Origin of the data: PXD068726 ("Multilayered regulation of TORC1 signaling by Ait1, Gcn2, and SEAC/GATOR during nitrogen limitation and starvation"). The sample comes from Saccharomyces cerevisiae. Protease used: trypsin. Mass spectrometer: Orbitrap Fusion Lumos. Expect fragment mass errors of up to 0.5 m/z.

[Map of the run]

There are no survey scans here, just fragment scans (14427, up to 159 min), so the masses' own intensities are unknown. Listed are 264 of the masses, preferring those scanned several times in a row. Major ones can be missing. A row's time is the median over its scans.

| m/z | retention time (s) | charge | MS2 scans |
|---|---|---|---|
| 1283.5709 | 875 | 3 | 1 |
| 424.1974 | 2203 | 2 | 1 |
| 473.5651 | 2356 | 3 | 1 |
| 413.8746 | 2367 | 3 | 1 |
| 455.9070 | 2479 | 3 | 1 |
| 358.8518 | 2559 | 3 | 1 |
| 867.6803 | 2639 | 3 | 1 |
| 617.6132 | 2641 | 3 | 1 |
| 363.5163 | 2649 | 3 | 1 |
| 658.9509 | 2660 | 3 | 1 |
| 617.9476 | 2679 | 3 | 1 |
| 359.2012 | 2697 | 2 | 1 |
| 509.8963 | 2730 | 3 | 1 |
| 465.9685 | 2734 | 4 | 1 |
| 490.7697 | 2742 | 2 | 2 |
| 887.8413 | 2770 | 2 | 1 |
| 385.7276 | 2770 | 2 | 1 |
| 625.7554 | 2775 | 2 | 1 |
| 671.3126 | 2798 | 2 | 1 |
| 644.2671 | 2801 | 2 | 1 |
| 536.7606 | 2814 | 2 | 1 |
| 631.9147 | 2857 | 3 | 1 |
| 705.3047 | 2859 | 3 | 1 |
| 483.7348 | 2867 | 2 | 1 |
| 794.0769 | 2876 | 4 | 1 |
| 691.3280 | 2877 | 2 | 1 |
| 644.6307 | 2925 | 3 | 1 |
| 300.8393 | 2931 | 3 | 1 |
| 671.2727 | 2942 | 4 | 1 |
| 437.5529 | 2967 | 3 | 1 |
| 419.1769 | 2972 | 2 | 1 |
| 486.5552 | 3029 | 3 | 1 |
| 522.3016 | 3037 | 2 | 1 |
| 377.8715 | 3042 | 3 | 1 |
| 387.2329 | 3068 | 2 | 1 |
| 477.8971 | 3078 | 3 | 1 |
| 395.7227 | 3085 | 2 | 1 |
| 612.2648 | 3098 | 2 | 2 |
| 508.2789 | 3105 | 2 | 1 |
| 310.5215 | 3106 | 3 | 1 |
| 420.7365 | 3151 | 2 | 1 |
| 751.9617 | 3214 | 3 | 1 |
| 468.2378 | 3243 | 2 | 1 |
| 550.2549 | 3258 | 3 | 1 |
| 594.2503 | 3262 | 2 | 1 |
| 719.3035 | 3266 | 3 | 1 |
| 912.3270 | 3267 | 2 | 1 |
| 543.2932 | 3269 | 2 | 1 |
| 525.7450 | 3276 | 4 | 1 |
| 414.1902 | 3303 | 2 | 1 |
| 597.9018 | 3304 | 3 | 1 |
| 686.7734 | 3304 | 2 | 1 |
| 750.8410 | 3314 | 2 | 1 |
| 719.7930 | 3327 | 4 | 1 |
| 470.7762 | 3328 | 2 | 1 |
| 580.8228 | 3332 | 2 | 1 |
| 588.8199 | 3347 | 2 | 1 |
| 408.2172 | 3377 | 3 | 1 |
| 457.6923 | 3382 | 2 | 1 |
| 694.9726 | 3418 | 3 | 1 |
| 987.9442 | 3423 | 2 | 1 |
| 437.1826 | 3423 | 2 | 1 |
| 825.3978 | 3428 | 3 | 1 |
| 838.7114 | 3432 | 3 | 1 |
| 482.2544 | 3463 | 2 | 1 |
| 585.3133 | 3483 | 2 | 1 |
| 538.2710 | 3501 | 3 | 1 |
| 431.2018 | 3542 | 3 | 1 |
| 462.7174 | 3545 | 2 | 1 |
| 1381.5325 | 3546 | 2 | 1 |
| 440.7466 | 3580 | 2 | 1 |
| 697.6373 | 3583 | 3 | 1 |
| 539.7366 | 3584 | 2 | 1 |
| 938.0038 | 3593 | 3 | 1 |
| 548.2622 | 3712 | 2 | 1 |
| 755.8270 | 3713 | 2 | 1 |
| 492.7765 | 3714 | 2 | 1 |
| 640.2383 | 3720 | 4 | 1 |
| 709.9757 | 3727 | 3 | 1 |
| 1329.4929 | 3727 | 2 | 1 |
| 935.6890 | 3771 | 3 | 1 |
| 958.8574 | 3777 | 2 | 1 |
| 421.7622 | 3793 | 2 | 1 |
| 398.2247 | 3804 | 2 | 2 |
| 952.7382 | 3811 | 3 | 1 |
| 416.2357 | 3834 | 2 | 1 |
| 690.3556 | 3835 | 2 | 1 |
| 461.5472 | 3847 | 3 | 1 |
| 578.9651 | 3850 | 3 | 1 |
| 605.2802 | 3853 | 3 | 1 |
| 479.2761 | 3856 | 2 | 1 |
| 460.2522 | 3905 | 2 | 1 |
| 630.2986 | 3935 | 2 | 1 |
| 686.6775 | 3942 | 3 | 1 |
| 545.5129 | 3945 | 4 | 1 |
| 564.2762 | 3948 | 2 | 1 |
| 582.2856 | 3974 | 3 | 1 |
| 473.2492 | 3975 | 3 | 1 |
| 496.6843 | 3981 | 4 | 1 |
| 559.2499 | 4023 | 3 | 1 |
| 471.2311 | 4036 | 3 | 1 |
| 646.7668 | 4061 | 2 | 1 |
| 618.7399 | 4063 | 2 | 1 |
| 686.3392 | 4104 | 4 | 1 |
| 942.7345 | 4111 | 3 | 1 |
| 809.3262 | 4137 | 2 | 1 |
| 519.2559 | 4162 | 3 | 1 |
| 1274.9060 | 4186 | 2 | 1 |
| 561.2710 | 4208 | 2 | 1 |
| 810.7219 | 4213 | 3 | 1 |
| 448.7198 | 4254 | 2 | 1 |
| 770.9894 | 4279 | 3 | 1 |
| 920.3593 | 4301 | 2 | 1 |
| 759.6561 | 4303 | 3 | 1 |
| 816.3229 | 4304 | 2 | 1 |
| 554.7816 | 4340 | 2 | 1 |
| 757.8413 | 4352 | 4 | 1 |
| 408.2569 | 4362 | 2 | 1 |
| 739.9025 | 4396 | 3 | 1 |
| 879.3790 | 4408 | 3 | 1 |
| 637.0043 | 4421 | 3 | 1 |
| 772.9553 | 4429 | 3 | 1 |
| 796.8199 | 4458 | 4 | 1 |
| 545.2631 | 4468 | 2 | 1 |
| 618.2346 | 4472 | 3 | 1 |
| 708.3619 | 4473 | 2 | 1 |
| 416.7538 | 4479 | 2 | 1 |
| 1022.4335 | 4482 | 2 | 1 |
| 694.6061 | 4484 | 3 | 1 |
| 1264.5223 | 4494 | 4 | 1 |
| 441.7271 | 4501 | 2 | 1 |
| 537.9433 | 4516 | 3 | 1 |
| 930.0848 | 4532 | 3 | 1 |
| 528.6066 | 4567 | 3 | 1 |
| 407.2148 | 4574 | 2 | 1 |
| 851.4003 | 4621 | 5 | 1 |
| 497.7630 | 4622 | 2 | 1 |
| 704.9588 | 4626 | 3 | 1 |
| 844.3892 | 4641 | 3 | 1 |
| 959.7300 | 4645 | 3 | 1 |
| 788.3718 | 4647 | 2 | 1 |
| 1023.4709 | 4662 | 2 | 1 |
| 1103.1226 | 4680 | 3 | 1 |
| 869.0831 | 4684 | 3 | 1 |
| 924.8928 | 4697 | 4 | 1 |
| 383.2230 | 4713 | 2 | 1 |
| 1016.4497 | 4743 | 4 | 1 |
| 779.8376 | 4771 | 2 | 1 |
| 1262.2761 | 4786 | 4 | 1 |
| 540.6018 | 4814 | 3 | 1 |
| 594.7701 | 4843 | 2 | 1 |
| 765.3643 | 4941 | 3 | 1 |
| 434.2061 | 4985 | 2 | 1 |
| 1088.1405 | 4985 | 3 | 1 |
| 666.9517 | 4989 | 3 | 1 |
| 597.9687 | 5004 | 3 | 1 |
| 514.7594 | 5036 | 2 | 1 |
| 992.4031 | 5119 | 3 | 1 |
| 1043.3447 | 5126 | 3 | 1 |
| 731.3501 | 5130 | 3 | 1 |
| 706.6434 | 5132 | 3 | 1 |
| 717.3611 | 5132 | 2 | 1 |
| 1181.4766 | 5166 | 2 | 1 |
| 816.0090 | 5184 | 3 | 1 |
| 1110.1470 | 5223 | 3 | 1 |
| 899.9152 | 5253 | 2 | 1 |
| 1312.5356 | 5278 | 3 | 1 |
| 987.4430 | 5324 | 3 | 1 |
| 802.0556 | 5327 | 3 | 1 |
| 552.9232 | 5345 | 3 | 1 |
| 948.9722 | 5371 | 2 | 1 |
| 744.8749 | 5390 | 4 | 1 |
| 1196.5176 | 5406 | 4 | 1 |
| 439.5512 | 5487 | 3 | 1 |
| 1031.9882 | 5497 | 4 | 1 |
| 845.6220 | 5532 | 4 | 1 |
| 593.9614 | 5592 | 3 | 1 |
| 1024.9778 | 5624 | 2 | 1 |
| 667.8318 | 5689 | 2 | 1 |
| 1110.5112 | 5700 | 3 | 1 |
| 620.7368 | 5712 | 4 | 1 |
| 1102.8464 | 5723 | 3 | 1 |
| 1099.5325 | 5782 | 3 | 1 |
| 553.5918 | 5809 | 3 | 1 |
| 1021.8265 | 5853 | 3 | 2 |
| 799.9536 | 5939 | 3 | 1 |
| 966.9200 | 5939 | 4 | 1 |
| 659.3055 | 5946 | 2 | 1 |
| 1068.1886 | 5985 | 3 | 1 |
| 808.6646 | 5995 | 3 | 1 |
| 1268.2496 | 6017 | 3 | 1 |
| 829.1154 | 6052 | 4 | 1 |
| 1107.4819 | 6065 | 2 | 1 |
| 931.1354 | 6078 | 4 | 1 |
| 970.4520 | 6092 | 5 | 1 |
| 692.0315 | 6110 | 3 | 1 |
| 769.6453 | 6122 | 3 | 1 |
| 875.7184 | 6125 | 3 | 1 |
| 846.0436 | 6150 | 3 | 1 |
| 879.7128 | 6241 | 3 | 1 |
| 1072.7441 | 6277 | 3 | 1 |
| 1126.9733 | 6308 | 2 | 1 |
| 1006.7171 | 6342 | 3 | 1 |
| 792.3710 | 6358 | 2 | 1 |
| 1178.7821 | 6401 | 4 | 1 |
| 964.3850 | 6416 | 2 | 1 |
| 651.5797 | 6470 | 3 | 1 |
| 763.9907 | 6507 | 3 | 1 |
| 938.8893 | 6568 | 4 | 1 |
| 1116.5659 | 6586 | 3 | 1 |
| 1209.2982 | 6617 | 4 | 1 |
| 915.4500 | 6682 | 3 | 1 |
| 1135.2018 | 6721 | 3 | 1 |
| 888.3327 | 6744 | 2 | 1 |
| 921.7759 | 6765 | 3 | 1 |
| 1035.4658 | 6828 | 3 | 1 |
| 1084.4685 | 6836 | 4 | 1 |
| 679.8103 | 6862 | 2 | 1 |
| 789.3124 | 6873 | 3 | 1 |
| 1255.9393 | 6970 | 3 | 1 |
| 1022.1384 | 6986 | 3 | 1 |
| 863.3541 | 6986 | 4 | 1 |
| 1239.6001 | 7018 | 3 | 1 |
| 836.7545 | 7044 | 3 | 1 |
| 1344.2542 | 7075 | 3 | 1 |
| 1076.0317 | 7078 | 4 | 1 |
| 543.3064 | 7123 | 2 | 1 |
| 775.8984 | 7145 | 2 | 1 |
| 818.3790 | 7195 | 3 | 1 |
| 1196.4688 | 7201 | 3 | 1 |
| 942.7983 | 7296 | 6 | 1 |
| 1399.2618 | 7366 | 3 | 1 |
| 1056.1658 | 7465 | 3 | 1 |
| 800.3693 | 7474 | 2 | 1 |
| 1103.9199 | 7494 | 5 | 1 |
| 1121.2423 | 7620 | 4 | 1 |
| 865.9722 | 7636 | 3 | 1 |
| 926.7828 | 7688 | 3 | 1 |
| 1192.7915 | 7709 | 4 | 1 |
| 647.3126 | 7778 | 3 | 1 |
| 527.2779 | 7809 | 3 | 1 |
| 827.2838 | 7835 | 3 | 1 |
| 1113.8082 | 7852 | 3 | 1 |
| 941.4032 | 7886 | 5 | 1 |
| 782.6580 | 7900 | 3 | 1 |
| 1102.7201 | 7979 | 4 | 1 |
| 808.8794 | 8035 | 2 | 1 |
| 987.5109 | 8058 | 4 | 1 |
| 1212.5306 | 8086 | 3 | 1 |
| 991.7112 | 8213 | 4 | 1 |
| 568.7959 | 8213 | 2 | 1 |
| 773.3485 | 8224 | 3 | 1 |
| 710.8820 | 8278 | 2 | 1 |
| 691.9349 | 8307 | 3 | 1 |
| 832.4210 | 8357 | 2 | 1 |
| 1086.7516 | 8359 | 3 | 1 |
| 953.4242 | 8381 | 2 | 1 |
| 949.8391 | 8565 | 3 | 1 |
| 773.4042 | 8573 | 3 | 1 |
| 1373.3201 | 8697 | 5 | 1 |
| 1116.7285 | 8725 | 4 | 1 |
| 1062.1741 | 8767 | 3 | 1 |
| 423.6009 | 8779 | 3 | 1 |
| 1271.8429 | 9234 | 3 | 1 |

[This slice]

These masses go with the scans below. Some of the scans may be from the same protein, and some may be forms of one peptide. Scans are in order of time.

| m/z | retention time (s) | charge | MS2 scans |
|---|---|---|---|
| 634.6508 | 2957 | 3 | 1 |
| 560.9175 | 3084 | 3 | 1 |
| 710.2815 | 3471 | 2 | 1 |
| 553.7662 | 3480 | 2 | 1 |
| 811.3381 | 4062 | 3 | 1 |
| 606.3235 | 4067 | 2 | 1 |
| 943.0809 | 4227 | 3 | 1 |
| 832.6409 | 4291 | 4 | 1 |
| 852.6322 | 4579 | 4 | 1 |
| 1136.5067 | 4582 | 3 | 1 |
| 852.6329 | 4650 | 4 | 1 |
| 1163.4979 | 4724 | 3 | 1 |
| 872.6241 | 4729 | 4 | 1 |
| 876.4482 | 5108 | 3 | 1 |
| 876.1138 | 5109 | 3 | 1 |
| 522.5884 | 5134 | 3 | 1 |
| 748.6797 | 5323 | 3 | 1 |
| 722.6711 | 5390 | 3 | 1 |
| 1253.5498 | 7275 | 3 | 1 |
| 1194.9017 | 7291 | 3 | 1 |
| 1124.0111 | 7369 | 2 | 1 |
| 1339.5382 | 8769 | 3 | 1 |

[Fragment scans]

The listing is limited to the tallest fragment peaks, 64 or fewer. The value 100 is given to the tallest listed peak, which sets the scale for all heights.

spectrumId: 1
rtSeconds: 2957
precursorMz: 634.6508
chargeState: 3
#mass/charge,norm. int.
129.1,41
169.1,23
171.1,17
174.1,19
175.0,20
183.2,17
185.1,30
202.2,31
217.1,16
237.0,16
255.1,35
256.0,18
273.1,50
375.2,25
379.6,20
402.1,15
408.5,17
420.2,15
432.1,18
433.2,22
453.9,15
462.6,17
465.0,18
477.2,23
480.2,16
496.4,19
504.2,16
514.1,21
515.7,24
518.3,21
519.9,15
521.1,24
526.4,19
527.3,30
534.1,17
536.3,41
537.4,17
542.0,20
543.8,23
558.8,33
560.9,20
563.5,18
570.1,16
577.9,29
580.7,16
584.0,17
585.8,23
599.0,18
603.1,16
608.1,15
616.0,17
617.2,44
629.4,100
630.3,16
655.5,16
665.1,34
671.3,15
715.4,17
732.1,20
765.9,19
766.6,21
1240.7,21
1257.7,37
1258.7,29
First choice: NSAVTTAPAQKDDVENNK (almost certain)
Protein: CRE-binding bZIP protein SKO1 (SKO1, Q02100)
Identified fragments: 129.1: y1-H2O, 174.1: a2, 185.1: b2-NH3, 202.2: b2, 255.1: b3-H2O, 273.1: b3, 375.2: y3, 420.2: y11+++, 504.2: y4, 526.4: b11-H2O++, 580.7: y10++, 584.0: b12-H2O++, 603.1: y5, 629.4: y11++, 665.1: y12++, 715.4: y13++, 765.9: y14++, 1257.7: y11, 1258.7: y11 iso1

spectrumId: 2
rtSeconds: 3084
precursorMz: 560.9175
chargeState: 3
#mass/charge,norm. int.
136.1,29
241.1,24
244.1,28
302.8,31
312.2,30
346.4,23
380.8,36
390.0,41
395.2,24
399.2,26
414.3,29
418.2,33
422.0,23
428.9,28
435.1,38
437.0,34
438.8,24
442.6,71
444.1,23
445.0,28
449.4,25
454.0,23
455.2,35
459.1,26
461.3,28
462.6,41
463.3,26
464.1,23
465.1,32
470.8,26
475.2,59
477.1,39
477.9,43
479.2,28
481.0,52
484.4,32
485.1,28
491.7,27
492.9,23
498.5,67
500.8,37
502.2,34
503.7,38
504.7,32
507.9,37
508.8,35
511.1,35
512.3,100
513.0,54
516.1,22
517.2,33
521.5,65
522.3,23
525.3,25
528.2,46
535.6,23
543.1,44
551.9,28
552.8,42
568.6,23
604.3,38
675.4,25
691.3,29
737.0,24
First choice: TS[+79.9663]NYDANGSSSTIKR (about even); alternatively T[+79.9663]SNYDANGSSSTIKR (less likely); alternatively TSNY[+79.9663]DANGSSSTIKR (less likely)
These differ only in where the modification sits.
Protein: Protein MAM3 (MAM3, Q12296)
Identified fragments for the first candidate: 136.1: imm. Y, 241.1: a2, 346.4: y6++, 390.0: y7++, 399.2: y3-NH3, 418.2: y8++, 475.2: y9++, 511.1: y10++, 517.2: y4, 568.6: y11++, 604.3: y5, 691.3: y6

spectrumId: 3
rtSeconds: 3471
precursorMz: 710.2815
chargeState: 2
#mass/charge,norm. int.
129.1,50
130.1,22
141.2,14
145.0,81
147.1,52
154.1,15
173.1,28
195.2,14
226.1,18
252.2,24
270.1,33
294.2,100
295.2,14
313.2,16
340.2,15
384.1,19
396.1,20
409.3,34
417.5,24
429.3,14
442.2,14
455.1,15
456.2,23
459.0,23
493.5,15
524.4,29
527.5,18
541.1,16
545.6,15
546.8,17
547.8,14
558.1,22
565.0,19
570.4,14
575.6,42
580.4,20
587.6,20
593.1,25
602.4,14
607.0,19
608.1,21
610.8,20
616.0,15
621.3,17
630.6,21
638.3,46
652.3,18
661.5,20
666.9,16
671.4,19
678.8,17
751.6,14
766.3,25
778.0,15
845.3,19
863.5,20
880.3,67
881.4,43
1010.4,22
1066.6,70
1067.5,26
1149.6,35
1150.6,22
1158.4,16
First choice: TAT[+79.9663]GENQNDDFK (highly likely)
Protein: Protein EFR3 (EFR3, Q03653)
Identified fragments: 129.1: y1-H2O, 145.0: a2, 147.1: y1, 173.1: b2, 294.2: y2, 313.2: b4-H3PO4, 409.3: y3, 442.2: b5-H3PO4, 524.4: y4, 575.6: y10-H3PO4++, 621.3: y5-NH3, 638.3: y5, 661.5: prec-H3PO4++, 766.3: y6, 880.3: y7, 881.4: y7 iso1, 1066.6: y9, 1067.5: y9 iso1, 1149.6: y10-H3PO4, 1150.6: y10-H3PO4 iso1

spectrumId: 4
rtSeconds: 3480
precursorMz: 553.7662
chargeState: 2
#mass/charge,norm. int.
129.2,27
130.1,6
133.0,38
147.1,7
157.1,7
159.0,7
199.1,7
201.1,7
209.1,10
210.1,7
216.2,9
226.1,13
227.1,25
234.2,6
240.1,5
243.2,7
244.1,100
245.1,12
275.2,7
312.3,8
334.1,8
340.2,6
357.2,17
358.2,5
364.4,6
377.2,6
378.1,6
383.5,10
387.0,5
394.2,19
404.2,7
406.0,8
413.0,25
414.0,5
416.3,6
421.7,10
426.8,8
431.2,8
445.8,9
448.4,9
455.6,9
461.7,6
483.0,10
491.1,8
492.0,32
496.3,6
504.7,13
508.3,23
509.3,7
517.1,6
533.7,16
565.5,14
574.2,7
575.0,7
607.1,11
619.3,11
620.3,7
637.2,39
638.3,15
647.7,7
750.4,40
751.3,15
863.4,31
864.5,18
First choice: DQLIENC[+57.0215]SK (almost certain)
Protein: Proline dehydrogenase, mitochondrial (PUT1, P09368)
Identified fragments: 129.2: y1-H2O, 147.1: y1, 216.2: a2 or y2-H2O, 226.1: b2-H2O, 227.1: b2-NH3, 234.2: y2, 244.1: b2, 340.2: b3-NH3, 357.2: b3, 358.2: b3 iso1, 377.2: y3-NH3, 394.2: y3, 496.3: y8++, 508.3: y4, 509.3: y4 iso1, 619.3: y5-H2O, 637.2: y5, 638.3: y5 iso1, 750.4: y6, 751.3: y6 iso1, 863.4: y7, 864.5: y7 iso1

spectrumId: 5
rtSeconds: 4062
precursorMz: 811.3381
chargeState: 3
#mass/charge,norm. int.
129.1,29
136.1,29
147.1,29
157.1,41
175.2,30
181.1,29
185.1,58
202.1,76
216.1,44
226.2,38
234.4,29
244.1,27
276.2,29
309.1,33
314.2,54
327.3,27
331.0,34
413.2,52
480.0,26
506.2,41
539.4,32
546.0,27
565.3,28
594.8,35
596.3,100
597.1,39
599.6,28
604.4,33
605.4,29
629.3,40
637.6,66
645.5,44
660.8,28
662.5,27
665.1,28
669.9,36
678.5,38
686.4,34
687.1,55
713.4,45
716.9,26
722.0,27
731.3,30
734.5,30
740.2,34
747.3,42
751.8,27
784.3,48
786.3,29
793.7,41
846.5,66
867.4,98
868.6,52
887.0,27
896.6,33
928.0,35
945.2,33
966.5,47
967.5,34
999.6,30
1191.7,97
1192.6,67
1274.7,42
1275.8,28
First choice: SNENTTESVT[+79.9663]PQVT[+79.9663]NEQHTR (about even); alternatively SNENTT[+79.9663]ESVTPQVT[+79.9663]NEQHTR (less likely); alternatively SNENT[+79.9663]TESVTPQVT[+79.9663]NEQHTR (less likely); alternatively SNENTTES[+79.9663]VTPQVT[+79.9663]NEQHTR (less likely)
These differ only in where the modification sits.
Protein: Phosphatidylinositol 4,5-bisphosphate-binding protein SLM2 (SLM2, P53955)
Identified fragments for the first candidate: 157.1: y1-H2O, 175.2: y1, 202.1: b2, 276.2: y2, 331.0: b3, 413.2: y3, 596.3: y14+++ or y10-H3PO4++, 645.5: y10++, 734.5: b13++, 784.3: y6, 867.4: y7-H3PO4, 966.5: y8-H3PO4, 967.5: y8-H3PO4 iso1

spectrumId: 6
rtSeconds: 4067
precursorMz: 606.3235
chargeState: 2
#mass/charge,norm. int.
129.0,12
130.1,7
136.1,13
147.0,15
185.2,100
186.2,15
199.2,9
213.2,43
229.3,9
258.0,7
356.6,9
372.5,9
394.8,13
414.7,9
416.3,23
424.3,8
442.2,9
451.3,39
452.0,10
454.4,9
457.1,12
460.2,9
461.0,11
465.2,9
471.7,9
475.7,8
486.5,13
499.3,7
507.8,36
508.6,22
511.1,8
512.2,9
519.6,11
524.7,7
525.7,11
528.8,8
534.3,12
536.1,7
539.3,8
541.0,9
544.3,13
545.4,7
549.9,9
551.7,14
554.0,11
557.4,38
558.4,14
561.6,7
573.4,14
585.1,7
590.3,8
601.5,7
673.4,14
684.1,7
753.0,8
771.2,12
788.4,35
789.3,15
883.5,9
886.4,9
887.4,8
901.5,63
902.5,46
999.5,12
First choice: VIIDEKVST[+79.9663]K (more likely than not); alternatively VIIDEKVS[+79.9663]TK (less likely)
These differ only in where the modification sits.
Protein: Oligopeptide transporter 2 (OPT2, Q06593)
Identified fragments for the first candidate: 129.0: y1-H2O, 147.0: y1, 185.2: a2, 213.2: b2, 394.8: y7-H3PO4++, 416.3: y4-H3PO4, 424.3: b4-NH3, 451.3: y8-H3PO4++, 507.8: y9-H3PO4++, 544.3: y5-H3PO4, 557.4: prec-H3PO4++, 673.4: y6-H3PO4, 771.2: y6, 788.4: y7-H3PO4, 789.3: y7-H3PO4 iso1, 886.4: y7, 901.5: y8-H3PO4, 902.5: y8-H3PO4 iso1, 999.5: y8

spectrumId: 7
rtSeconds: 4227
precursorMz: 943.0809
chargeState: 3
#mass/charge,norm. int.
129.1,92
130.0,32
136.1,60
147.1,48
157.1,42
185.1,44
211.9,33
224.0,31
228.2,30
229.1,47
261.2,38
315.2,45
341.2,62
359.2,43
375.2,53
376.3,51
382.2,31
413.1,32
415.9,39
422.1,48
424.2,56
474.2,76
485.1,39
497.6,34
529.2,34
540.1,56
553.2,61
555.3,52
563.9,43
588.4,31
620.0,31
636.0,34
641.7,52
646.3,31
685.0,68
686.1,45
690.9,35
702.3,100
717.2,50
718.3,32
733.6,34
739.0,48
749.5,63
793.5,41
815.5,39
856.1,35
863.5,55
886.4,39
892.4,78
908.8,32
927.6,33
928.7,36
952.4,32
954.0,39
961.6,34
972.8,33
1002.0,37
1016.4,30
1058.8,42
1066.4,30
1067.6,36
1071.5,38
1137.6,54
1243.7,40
First choice: GTSNNNNNYNNFDNNNSNINNVNNK (highly likely)
Protein: Shugoshin (SGO1, Q08490)
Identified fragments: 136.1: imm. Y, 147.1: y1, 261.2: y2, 375.2: y3, 474.2: b5 or y4, 588.4: y5, 702.3: y6 or b7, 815.5: y7, 1016.4: y9

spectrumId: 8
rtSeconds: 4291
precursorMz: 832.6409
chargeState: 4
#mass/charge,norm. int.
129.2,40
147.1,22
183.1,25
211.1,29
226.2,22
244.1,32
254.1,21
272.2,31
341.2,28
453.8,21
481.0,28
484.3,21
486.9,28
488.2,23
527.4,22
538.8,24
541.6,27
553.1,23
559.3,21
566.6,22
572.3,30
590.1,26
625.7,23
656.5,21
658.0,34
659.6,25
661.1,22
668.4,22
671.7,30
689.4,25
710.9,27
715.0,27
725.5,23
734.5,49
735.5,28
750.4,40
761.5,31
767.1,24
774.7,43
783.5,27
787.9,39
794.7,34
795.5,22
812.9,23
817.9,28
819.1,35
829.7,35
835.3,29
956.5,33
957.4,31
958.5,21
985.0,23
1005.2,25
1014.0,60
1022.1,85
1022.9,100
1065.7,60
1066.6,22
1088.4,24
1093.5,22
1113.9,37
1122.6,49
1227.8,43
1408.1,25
First choice: AADQADESSPLLSPSNSNHPSEHPQQDLNNK (highly likely)
Protein: Protein MAM3 (MAM3, Q12296)
Identified fragments: 129.2: y1-H2O, 147.1: y1, 486.9: b10++, 488.2: y4, 572.3: b6, 710.9: y19+++, 783.5: b16-H2O++, 829.7: y14++, 956.5: y8, 1022.1: y18++, 1065.7: y19++, 1093.5: y9

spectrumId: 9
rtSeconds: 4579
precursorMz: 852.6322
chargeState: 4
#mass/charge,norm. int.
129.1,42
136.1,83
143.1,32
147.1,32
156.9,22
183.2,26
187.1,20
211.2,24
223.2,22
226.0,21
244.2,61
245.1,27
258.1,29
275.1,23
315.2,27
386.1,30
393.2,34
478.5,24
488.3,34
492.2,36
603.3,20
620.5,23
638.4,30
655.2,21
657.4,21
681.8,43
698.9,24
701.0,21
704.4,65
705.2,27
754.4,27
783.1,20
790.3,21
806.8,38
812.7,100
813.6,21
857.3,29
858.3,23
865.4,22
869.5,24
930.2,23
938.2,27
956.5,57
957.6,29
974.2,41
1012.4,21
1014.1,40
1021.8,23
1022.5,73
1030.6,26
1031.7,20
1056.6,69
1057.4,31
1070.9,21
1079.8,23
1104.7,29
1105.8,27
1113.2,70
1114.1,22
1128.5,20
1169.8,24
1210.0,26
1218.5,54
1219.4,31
Against scan 8, this peptide measures about 79.97 Da heavier. Recurring here: scan 8's y1, y4, y8 and y18++.
First choice: AADQADESSPLLS[+79.9663]PSNSNHPSEHPQQDLNNK (more likely than not); alternatively AADQADESSPLLSPS[+79.9663]NSNHPSEHPQQDLNNK (less likely); alternatively AADQADESSPLLSPSNSNHPS[+79.9663]EHPQQDLNNK (less likely)
These differ only in where the modification sits.
Protein: Protein MAM3 (MAM3, Q12296)
Identified fragments for the first candidate: 129.1: y1-H2O, 143.1: b2, 147.1: y1, 258.1: b3, 386.1: b4, 488.3: y4, 603.3: y5, 620.5: y16+++, 681.8: y18+++, 812.7: y21+++ or y22-H3PO4+++, 857.3: b9-H2O, 930.2: y16++, 956.5: y8, 957.6: y8 iso1, 974.2: b27+++, 1021.8: y18++, 1056.6: y19-H3PO4++ or y29-H3PO4+++, 1113.2: y20-H3PO4++ or y30+++, 1169.8: y21-H3PO4++, 1218.5: y21++

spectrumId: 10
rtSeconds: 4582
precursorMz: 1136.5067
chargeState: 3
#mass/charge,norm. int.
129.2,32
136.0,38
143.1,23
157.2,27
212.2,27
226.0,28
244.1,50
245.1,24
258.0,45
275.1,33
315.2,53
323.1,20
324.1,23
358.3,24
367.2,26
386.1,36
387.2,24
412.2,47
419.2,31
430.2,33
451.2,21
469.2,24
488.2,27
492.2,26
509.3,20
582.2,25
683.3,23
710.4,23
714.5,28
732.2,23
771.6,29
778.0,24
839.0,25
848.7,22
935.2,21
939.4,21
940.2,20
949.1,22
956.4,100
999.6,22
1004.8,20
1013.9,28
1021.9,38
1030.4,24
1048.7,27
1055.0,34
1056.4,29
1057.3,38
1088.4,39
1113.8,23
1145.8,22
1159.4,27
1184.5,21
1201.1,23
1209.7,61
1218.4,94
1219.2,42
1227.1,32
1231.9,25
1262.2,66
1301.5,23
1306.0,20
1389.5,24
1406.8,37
Compared with scan 8, this peptide measures about 79.96 Da heavier. Shared peaks include that scan's y4, y8 and y18++.
First choice: AADQADESSPLLS[+79.9663]PSNSNHPSEHPQQDLNNK (about even); alternatively AADQADESS[+79.9663]PLLSPSNSNHPSEHPQQDLNNK (less likely)
These differ only in where the modification sits.
Protein: Protein MAM3 (MAM3, Q12296), if the peptide is right
Identified fragments for the first candidate: 129.2: y1-H2O, 143.1: b2, 258.0: b3, 386.1: b4, 430.2: y7++, 488.2: y4, 683.3: b7-H2O or b13++, 939.4: y8-NH3, 956.4: y8, 1021.9: y18++, 1218.4: y21++, 1301.5: y23-H2O++, 1406.8: y12

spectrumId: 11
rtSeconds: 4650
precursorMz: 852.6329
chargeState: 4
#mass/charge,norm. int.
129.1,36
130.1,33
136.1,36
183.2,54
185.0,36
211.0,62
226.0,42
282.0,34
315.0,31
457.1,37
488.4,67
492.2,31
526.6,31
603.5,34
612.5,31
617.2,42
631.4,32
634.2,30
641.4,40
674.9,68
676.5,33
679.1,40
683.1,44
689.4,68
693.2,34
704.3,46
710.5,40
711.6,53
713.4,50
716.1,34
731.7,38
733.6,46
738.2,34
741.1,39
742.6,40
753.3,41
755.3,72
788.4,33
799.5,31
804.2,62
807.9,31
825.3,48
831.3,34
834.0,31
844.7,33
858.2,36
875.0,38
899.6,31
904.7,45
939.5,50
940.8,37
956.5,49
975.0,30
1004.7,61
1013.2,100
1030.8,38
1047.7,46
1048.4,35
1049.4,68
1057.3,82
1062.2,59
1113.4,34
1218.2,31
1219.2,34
First choice: AADQADESSPLLSPSNS[+79.9663]NHPSEHPQQDLNNK (less likely); alternatively AADQADESSPLLS[+79.9663]PSNSNHPSEHPQQDLNNK (less likely); alternatively AADQADESSPLLSPS[+79.9663]NSNHPSEHPQQDLNNK (less likely); alternatively AADQADESS[+79.9663]PLLSPSNSNHPSEHPQQDLNNK (less likely)
These differ only in where the modification sits.
Protein: Protein MAM3 (MAM3, Q12296), if the peptide is right
Identified fragments for the first candidate: 129.1: y1-H2O, 457.1: b5, 488.4: y4, 603.5: y5, 788.4: b8, 956.5: y8, 1062.2: y18++

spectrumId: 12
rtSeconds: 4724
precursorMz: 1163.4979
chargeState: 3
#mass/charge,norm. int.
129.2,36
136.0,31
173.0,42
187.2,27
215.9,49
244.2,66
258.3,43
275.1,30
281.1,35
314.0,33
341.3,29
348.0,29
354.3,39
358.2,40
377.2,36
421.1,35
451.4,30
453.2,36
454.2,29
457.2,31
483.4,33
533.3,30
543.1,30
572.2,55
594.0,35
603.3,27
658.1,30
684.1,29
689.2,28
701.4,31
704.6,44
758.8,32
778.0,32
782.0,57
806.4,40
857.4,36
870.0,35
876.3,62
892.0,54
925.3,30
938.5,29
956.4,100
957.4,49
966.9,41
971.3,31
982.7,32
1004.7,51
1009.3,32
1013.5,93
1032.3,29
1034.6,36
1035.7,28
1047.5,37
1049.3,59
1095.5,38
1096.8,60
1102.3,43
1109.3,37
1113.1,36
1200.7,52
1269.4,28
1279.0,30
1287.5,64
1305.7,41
First choice: AADQADESS[+79.9663]PLLS[+79.9663]PSNSNHPSEHPQQDLNNK isolated at M+1 (less likely); alternatively AADQADESS[+79.9663]PLLSPSNSNHPS[+79.9663]EHPQQDLNNK isolated at M+1 (less likely); alternatively AADQADESS[+79.9663]PLLSPS[+79.9663]NSNHPSEHPQQDLNNK isolated at M+1 (less likely); alternatively AADQADESSPLLSPSNS[+79.9663]NHPS[+79.9663]EHPQQDLNNK isolated at M+1 (less likely)
These differ only in where the modification sits.
Protein: Protein MAM3 (MAM3, Q12296), if the peptide is right
Identified fragments for the first candidate: 457.2: b5, 572.2: b6, 603.3: y5, 684.1: b7-NH3, 701.4: b7, 857.4: b9-H3PO4, 938.5: y8-H2O, 956.4: y8, 957.4: y8 iso1, 1032.3: b19-H2O++

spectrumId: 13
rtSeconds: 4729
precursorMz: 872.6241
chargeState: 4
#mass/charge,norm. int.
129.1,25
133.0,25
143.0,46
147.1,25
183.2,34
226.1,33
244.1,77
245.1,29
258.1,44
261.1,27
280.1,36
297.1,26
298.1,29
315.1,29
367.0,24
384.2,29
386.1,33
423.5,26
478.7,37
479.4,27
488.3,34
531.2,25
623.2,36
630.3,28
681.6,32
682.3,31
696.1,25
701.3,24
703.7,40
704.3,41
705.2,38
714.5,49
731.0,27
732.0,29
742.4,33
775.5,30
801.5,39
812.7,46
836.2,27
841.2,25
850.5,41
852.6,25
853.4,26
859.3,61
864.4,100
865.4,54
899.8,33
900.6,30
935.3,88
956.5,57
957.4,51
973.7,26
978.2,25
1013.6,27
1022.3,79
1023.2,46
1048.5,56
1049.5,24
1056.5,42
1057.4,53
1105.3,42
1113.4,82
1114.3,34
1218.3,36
First choice: AADQADESS[+79.9663]PLLS[+79.9663]PSNSNHPSEHPQQDLNNK (about even); alternatively AADQADESS[+79.9663]PLLSPSNS[+79.9663]NHPSEHPQQDLNNK (less likely); alternatively AADQADESS[+79.9663]PLLSPS[+79.9663]NSNHPSEHPQQDLNNK (less likely); alternatively AADQADES[+79.9663]SPLLS[+79.9663]PSNSNHPSEHPQQDLNNK (less likely)
These differ only in where the modification sits.
Protein: Protein MAM3 (MAM3, Q12296)
Identified fragments for the first candidate: 129.1: y1-H2O, 143.0: b2, 147.1: y1, 258.1: b3, 261.1: y2, 386.1: b4, 488.3: y4, 701.3: b7, 859.3: y7, 956.5: y8, 973.7: y17++, 1022.3: y18++, 1105.3: y19++, 1218.3: y21++ or y22-H3PO4++

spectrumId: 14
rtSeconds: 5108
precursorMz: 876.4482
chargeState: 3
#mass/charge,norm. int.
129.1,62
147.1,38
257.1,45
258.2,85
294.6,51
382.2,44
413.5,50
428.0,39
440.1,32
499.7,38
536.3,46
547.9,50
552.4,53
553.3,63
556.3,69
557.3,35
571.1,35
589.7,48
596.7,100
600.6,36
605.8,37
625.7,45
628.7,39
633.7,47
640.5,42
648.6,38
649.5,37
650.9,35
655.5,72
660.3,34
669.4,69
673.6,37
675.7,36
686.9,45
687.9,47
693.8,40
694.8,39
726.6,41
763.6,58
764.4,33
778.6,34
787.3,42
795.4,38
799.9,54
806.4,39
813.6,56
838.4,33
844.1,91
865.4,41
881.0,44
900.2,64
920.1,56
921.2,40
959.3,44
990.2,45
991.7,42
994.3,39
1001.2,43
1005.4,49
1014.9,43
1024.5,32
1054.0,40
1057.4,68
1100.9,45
First choice: RRIS[+79.9663]TC[+57.0215]PSTASTAGVVDNATLIQK isolated at M+1 (more likely than not); alternatively RRIST[+79.9663]C[+57.0215]PSTASTAGVVDNATLIQK isolated at M+1 (less likely); alternatively RRISTC[+57.0215]PS[+79.9663]TASTAGVVDNATLIQK isolated at M+1 (less likely); alternatively RRISTC[+57.0215]PST[+79.9663]ASTAGVVDNATLIQK isolated at M+1 (less likely)
These differ only in where the modification sits.
Protein: mRNA stability protein IGO1 (IGO1, P53897)
Identified fragments for the first candidate: 129.1: a1 or y1-H2O, 147.1: y1, 650.9: b12-H3PO4++, 673.6: y6, 787.3: y7, 813.6: b15++, 838.4: y17++, 1100.9: y10 or y21++

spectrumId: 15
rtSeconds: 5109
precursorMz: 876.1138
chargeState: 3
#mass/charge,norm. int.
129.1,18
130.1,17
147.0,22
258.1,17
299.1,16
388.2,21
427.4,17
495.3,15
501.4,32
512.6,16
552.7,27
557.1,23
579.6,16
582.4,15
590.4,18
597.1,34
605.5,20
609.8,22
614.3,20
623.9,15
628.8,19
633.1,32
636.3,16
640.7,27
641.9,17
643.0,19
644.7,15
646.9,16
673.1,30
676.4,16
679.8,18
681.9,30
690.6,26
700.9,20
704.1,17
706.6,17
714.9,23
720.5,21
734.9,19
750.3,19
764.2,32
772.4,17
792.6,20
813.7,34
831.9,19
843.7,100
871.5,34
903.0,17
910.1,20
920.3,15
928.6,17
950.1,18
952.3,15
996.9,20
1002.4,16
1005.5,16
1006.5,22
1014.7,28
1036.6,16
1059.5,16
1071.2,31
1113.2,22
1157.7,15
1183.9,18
First choice: RRIS[+79.9663]TC[+57.0215]PSTASTAGVVDNATLIQK (about even); alternatively RRIST[+79.9663]C[+57.0215]PSTASTAGVVDNATLIQK (less likely); alternatively RRISTC[+57.0215]PSTAS[+79.9663]TAGVVDNATLIQK (less likely); alternatively RRISTC[+57.0215]PS[+79.9663]TASTAGVVDNATLIQK (less likely)
These differ only in where the modification sits.
Protein: mRNA stability protein IGO1 (IGO1, P53897)
Identified fragments for the first candidate: 129.1: a1 or y1-H2O, 147.0: y1, 258.1: y2-NH3, 388.2: y3, 427.4: b7-H3PO4++, 495.3: b4-H3PO4, 501.4: y4, 673.1: y6, 676.4: b5-H2O, 714.9: b14-H3PO4++, 764.2: b14++ or b15-H3PO4++, 813.7: b15++, 843.7: prec-H3PO4+++, 871.5: b17-H3PO4++, 920.3: b17++, 928.6: b18-H3PO4++, 1014.7: b20-H3PO4++, 1071.2: b21-H3PO4++, 1157.7: y11 or y22++

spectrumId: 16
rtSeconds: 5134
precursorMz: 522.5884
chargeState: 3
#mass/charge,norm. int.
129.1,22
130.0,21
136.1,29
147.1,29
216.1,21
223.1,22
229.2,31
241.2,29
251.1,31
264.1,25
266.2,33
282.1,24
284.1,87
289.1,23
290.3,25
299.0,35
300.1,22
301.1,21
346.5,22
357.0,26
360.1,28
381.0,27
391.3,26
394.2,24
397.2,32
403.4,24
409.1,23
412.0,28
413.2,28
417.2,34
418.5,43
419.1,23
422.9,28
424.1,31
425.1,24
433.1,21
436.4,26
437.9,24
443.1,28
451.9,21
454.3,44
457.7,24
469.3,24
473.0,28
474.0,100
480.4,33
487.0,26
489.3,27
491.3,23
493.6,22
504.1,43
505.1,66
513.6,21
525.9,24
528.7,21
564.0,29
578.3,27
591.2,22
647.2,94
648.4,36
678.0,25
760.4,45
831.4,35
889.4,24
First choice: IDNS[+79.9663]PQAISYLHK (almost certain)
Protein: SCF E3 ubiquitin ligase complex F-box protein GRR1 (GRR1, P24814)
Identified fragments: 129.1: y1-H2O, 136.1: imm. Y, 147.1: y1, 229.2: b2, 266.2: y2-H2O, 284.1: y2, 381.0: y6++, 397.2: y3, 480.4: y8++, 504.1: b9++, 528.7: y9++, 647.2: y5, 648.4: y5 iso1, 678.0: y12-H3PO4++, 760.4: y6, 831.4: y7

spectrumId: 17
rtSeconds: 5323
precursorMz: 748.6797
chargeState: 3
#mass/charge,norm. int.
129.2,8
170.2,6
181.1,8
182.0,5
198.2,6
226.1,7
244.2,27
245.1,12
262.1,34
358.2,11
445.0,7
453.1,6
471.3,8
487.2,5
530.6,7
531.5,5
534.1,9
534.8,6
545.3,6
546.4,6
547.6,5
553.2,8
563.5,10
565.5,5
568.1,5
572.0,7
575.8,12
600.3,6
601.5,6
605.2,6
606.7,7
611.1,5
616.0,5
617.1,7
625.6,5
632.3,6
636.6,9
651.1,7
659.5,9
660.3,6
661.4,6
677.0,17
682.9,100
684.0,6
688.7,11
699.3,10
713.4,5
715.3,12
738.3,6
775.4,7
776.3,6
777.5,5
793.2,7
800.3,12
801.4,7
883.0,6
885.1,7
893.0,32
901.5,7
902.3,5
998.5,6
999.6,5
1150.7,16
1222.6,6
First choice: NM[+15.9949]TNSAASLATS[+79.9663]PTSNQLNPK isolated at M+1 (highly likely); alternatively NM[+15.9949]TNSAASLAT[+79.9663]SPTSNQLNPK isolated at M+1 (less likely)
These differ only in where the modification sits.
Protein: TATA-binding protein-associated factor MOT1 (MOT1, P32333)
Identified fragments for the first candidate: 129.2: y1-H2O, 244.2: y2, 262.1: b2, 358.2: y3, 471.3: y4, 677.0: y13-H3PO4++, 775.4: b8-H2O, 793.2: b8, 800.3: y7, 801.4: y7 iso1, 901.5: y8, 998.5: y9

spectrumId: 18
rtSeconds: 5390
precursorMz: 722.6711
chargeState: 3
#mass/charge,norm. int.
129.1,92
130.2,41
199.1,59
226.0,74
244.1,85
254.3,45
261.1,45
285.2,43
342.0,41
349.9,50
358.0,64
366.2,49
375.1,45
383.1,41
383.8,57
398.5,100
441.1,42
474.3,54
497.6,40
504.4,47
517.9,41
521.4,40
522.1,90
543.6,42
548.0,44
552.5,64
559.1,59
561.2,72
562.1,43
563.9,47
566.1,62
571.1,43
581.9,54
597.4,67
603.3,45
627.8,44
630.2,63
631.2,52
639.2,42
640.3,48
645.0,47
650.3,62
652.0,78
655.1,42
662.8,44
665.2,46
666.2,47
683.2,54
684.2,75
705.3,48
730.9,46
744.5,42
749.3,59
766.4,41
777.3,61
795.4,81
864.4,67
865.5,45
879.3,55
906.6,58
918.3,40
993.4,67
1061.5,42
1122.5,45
First choice: ENENLTTQIENNDQFNNK isolated at M+1 (almost certain)
Protein: CRE-binding bZIP protein SKO1 (SKO1, Q02100)
Identified fragments: 244.1: b2, 261.1: y2, 375.1: y3, 522.1: y4, 650.3: y5, 879.3: y7, 993.4: y8, 1122.5: y9

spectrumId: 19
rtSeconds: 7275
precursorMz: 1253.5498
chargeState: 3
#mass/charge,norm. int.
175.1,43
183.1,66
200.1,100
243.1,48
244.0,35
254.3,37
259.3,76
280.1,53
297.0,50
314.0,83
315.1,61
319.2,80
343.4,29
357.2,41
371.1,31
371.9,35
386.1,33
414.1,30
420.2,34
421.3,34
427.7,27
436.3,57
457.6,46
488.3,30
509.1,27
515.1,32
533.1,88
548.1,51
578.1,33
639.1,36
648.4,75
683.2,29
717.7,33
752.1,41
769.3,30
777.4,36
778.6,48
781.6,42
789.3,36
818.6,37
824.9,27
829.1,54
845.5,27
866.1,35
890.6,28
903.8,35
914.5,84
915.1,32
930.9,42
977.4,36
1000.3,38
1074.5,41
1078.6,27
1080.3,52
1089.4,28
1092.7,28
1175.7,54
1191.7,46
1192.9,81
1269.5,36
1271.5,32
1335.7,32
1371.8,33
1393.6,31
First choice: AQNIESSIIEEEEEAEEQNNS[+79.9663]INYHEDITGSR isolated at M+1 (more likely than not); alternatively AQNIES[+79.9663]SIIEEEEEAEEQNNSINYHEDITGSR isolated at M+1 (less likely); alternatively AQNIESS[+79.9663]IIEEEEEAEEQNNSINYHEDITGSR isolated at M+1 (less likely)
These differ only in where the modification sits.
Protein: Protein BNI4 (BNI4, P53858)
Identified fragments for the first candidate: 175.1: y1, 200.1: b2, 314.0: b3, 319.2: y3, 420.2: y4, 533.1: y5, 648.4: y6, 777.4: y7, 914.5: y8, 1191.7: y10

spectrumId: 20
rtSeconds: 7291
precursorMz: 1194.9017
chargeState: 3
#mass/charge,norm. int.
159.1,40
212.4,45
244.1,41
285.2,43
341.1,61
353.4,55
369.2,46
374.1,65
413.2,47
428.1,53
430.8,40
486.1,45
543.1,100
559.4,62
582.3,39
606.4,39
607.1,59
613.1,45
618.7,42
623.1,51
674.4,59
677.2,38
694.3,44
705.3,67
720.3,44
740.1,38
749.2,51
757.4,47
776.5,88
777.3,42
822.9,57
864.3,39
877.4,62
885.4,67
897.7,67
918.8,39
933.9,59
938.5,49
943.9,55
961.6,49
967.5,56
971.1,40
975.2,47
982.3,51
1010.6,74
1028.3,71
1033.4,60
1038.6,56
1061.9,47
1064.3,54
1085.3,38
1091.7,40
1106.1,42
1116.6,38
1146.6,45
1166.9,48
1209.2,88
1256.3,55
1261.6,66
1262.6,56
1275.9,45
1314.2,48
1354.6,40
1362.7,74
First choice: AVGGIVAHAPSWDPNESDLVGGTNEGS[+79.9663]PLDNAQVK isolated at M+1 (more likely than not); alternatively AVGGIVAHAPSWDPNES[+79.9663]DLVGGTNEGSPLDNAQVK isolated at M+1 (less likely); alternatively AVGGIVAHAPSWDPNESDLVGGT[+79.9663]NEGSPLDNAQVK isolated at M+1 (less likely)
These differ only in where the modification sits.
Protein: TATA-binding protein-associated factor MOT1 (MOT1, P32333)
Identified fragments for the first candidate: 159.1: imm. W, 285.2: b4, 353.4: b8++, 374.1: y3, 559.4: y5, 674.4: y6, 705.3: b8, 776.5: b9, 777.3: b9 iso1, 1146.6: b12, 1261.6: b13, 1262.6: b13 iso1

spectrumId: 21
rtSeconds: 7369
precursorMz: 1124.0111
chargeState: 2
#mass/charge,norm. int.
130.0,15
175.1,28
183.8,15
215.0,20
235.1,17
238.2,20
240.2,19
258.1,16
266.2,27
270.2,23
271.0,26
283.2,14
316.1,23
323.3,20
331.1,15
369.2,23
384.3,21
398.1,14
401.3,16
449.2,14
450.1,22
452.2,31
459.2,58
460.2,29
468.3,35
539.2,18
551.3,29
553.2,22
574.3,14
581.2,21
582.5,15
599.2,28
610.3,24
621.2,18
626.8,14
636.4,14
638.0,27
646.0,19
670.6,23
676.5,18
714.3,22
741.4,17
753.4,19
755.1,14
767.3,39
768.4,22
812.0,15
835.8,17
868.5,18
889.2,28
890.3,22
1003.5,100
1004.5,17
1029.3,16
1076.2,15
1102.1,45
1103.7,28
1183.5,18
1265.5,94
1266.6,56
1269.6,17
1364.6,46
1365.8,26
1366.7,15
First choice: SDLTS[+79.9663]LGEVYVNSNNDQGVR (about even); alternatively SDLT[+79.9663]SLGEVYVNSNNDQGVR (less likely); alternatively S[+79.9663]DLTSLGEVYVNSNNDQGVR (less likely)
These differ only in where the modification sits.
Protein: Protein BNI4 (BNI4, P53858)
Identified fragments for the first candidate: 175.1: y1, 316.1: b3, 331.1: y3, 459.2: y4, 574.3: y5, 599.2: b6-H3PO4, 889.2: y8, 1003.5: y9, 1004.5: y9 iso1, 1265.5: y11, 1266.6: y11 iso1, 1364.6: y12, 1365.8: y12 iso1

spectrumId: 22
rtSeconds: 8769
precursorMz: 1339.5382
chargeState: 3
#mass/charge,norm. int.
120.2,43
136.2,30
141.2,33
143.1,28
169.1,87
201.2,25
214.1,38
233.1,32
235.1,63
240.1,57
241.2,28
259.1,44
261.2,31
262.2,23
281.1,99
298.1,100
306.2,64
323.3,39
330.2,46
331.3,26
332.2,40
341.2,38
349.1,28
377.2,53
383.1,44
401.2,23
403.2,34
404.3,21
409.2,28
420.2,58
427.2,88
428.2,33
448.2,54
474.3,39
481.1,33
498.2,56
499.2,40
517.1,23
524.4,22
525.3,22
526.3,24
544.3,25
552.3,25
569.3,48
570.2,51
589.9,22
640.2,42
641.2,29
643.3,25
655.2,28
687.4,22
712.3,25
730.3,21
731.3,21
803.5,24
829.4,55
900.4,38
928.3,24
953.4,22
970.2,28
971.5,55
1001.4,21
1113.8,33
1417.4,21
First choice: unidentified

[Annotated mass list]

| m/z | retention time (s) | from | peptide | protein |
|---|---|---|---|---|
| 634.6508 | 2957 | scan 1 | NSAVTTAPAQKDDVENNK | SKO1 |
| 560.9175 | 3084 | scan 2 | TS[+79.9663]NYDANGSSSTIKR (site uncertain) | MAM3 |
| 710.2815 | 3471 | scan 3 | TAT[+79.9663]GENQNDDFK | EFR3 |
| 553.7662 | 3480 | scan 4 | DQLIENC[+57.0215]SK | PUT1 |
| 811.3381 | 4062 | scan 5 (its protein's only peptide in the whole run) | SNENTTESVT[+79.9663]PQVT[+79.9663]NEQHTR (site uncertain) | SLM2 (rests on one peptide) |
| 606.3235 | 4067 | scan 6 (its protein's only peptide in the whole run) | VIIDEKVST[+79.9663]K (site uncertain) | OPT2 (rests on one peptide) |
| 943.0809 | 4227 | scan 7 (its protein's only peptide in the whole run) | GTSNNNNNYNNFDNNNSNINNVNNK | SGO1 (rests on one peptide) |
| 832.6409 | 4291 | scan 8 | AADQADESSPLLSPSNSNHPSEHPQQDLNNK | MAM3 |
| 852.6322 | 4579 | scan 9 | AADQADESSPLLS[+79.9663]PSNSNHPSEHPQQDLNNK (site uncertain) | MAM3 |
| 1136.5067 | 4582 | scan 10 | AADQADESSPLLS[+79.9663]PSNSNHPSEHPQQDLNNK (uncertain) | MAM3, if the peptide is right |
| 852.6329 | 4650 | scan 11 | AADQADESSPLLSPSNS[+79.9663]NHPSEHPQQDLNNK (only a guess) | MAM3, if the peptide is right |
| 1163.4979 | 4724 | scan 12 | AADQADESS[+79.9663]PLLS[+79.9663]PSNSNHPSEHPQQDLNNK isolated at M+1 (only a guess) | MAM3, if the peptide is right |
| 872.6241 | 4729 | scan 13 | AADQADESS[+79.9663]PLLS[+79.9663]PSNSNHPSEHPQQDLNNK (site uncertain) | MAM3 |
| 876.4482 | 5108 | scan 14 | RRIS[+79.9663]TC[+57.0215]PSTASTAGVVDNATLIQK isolated at M+1 (site uncertain) | IGO1 |
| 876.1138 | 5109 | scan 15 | RRIS[+79.9663]TC[+57.0215]PSTASTAGVVDNATLIQK (site uncertain) | IGO1 |
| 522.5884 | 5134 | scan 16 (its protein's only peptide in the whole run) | IDNS[+79.9663]PQAISYLHK | GRR1 (rests on one peptide) |
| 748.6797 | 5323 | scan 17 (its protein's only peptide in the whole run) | NM[+15.9949]TNSAASLATS[+79.9663]PTSNQLNPK isolated at M+1 (site uncertain) | MOT1 (rests on one peptide) |
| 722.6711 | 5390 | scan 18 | ENENLTTQIENNDQFNNK isolated at M+1 | SKO1 |
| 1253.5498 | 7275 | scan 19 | AQNIESSIIEEEEEAEEQNNS[+79.9663]INYHEDITGSR isolated at M+1 (site uncertain) | BNI4 |
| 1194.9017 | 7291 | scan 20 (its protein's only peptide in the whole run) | AVGGIVAHAPSWDPNESDLVGGTNEGS[+79.9663]PLDNAQVK isolated at M+1 (site uncertain) | MOT1 (rests on one peptide) |
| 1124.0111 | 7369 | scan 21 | SDLTS[+79.9663]LGEVYVNSNNDQGVR (site uncertain) | BNI4 |
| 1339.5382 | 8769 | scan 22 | unlabelled | - |

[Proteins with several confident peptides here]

- Scans 1 and 18: 2 peptides of CRE-binding bZIP protein SKO1 (SKO1, Q02100). These scans cover residues 354-371 and 398-415 of its 647 residues.
- Scans 2, 8, 9 and 13: 2 peptides of Protein MAM3 (MAM3, Q12296). These scans cover residues 427-457 and 692-706 of its 706 residues. Scans 10, 11 and 12 may belong here too.
- Scans 17 and 20: 2 peptides of TATA-binding protein-associated factor MOT1 (MOT1, P32333). These scans cover residues 67-101 and 236-256 of its 1867 residues.
- Scans 19 and 21: 2 peptides of Protein BNI4 (BNI4, P53858). These scans cover residues 113-144 and 813-832 of its 892 residues.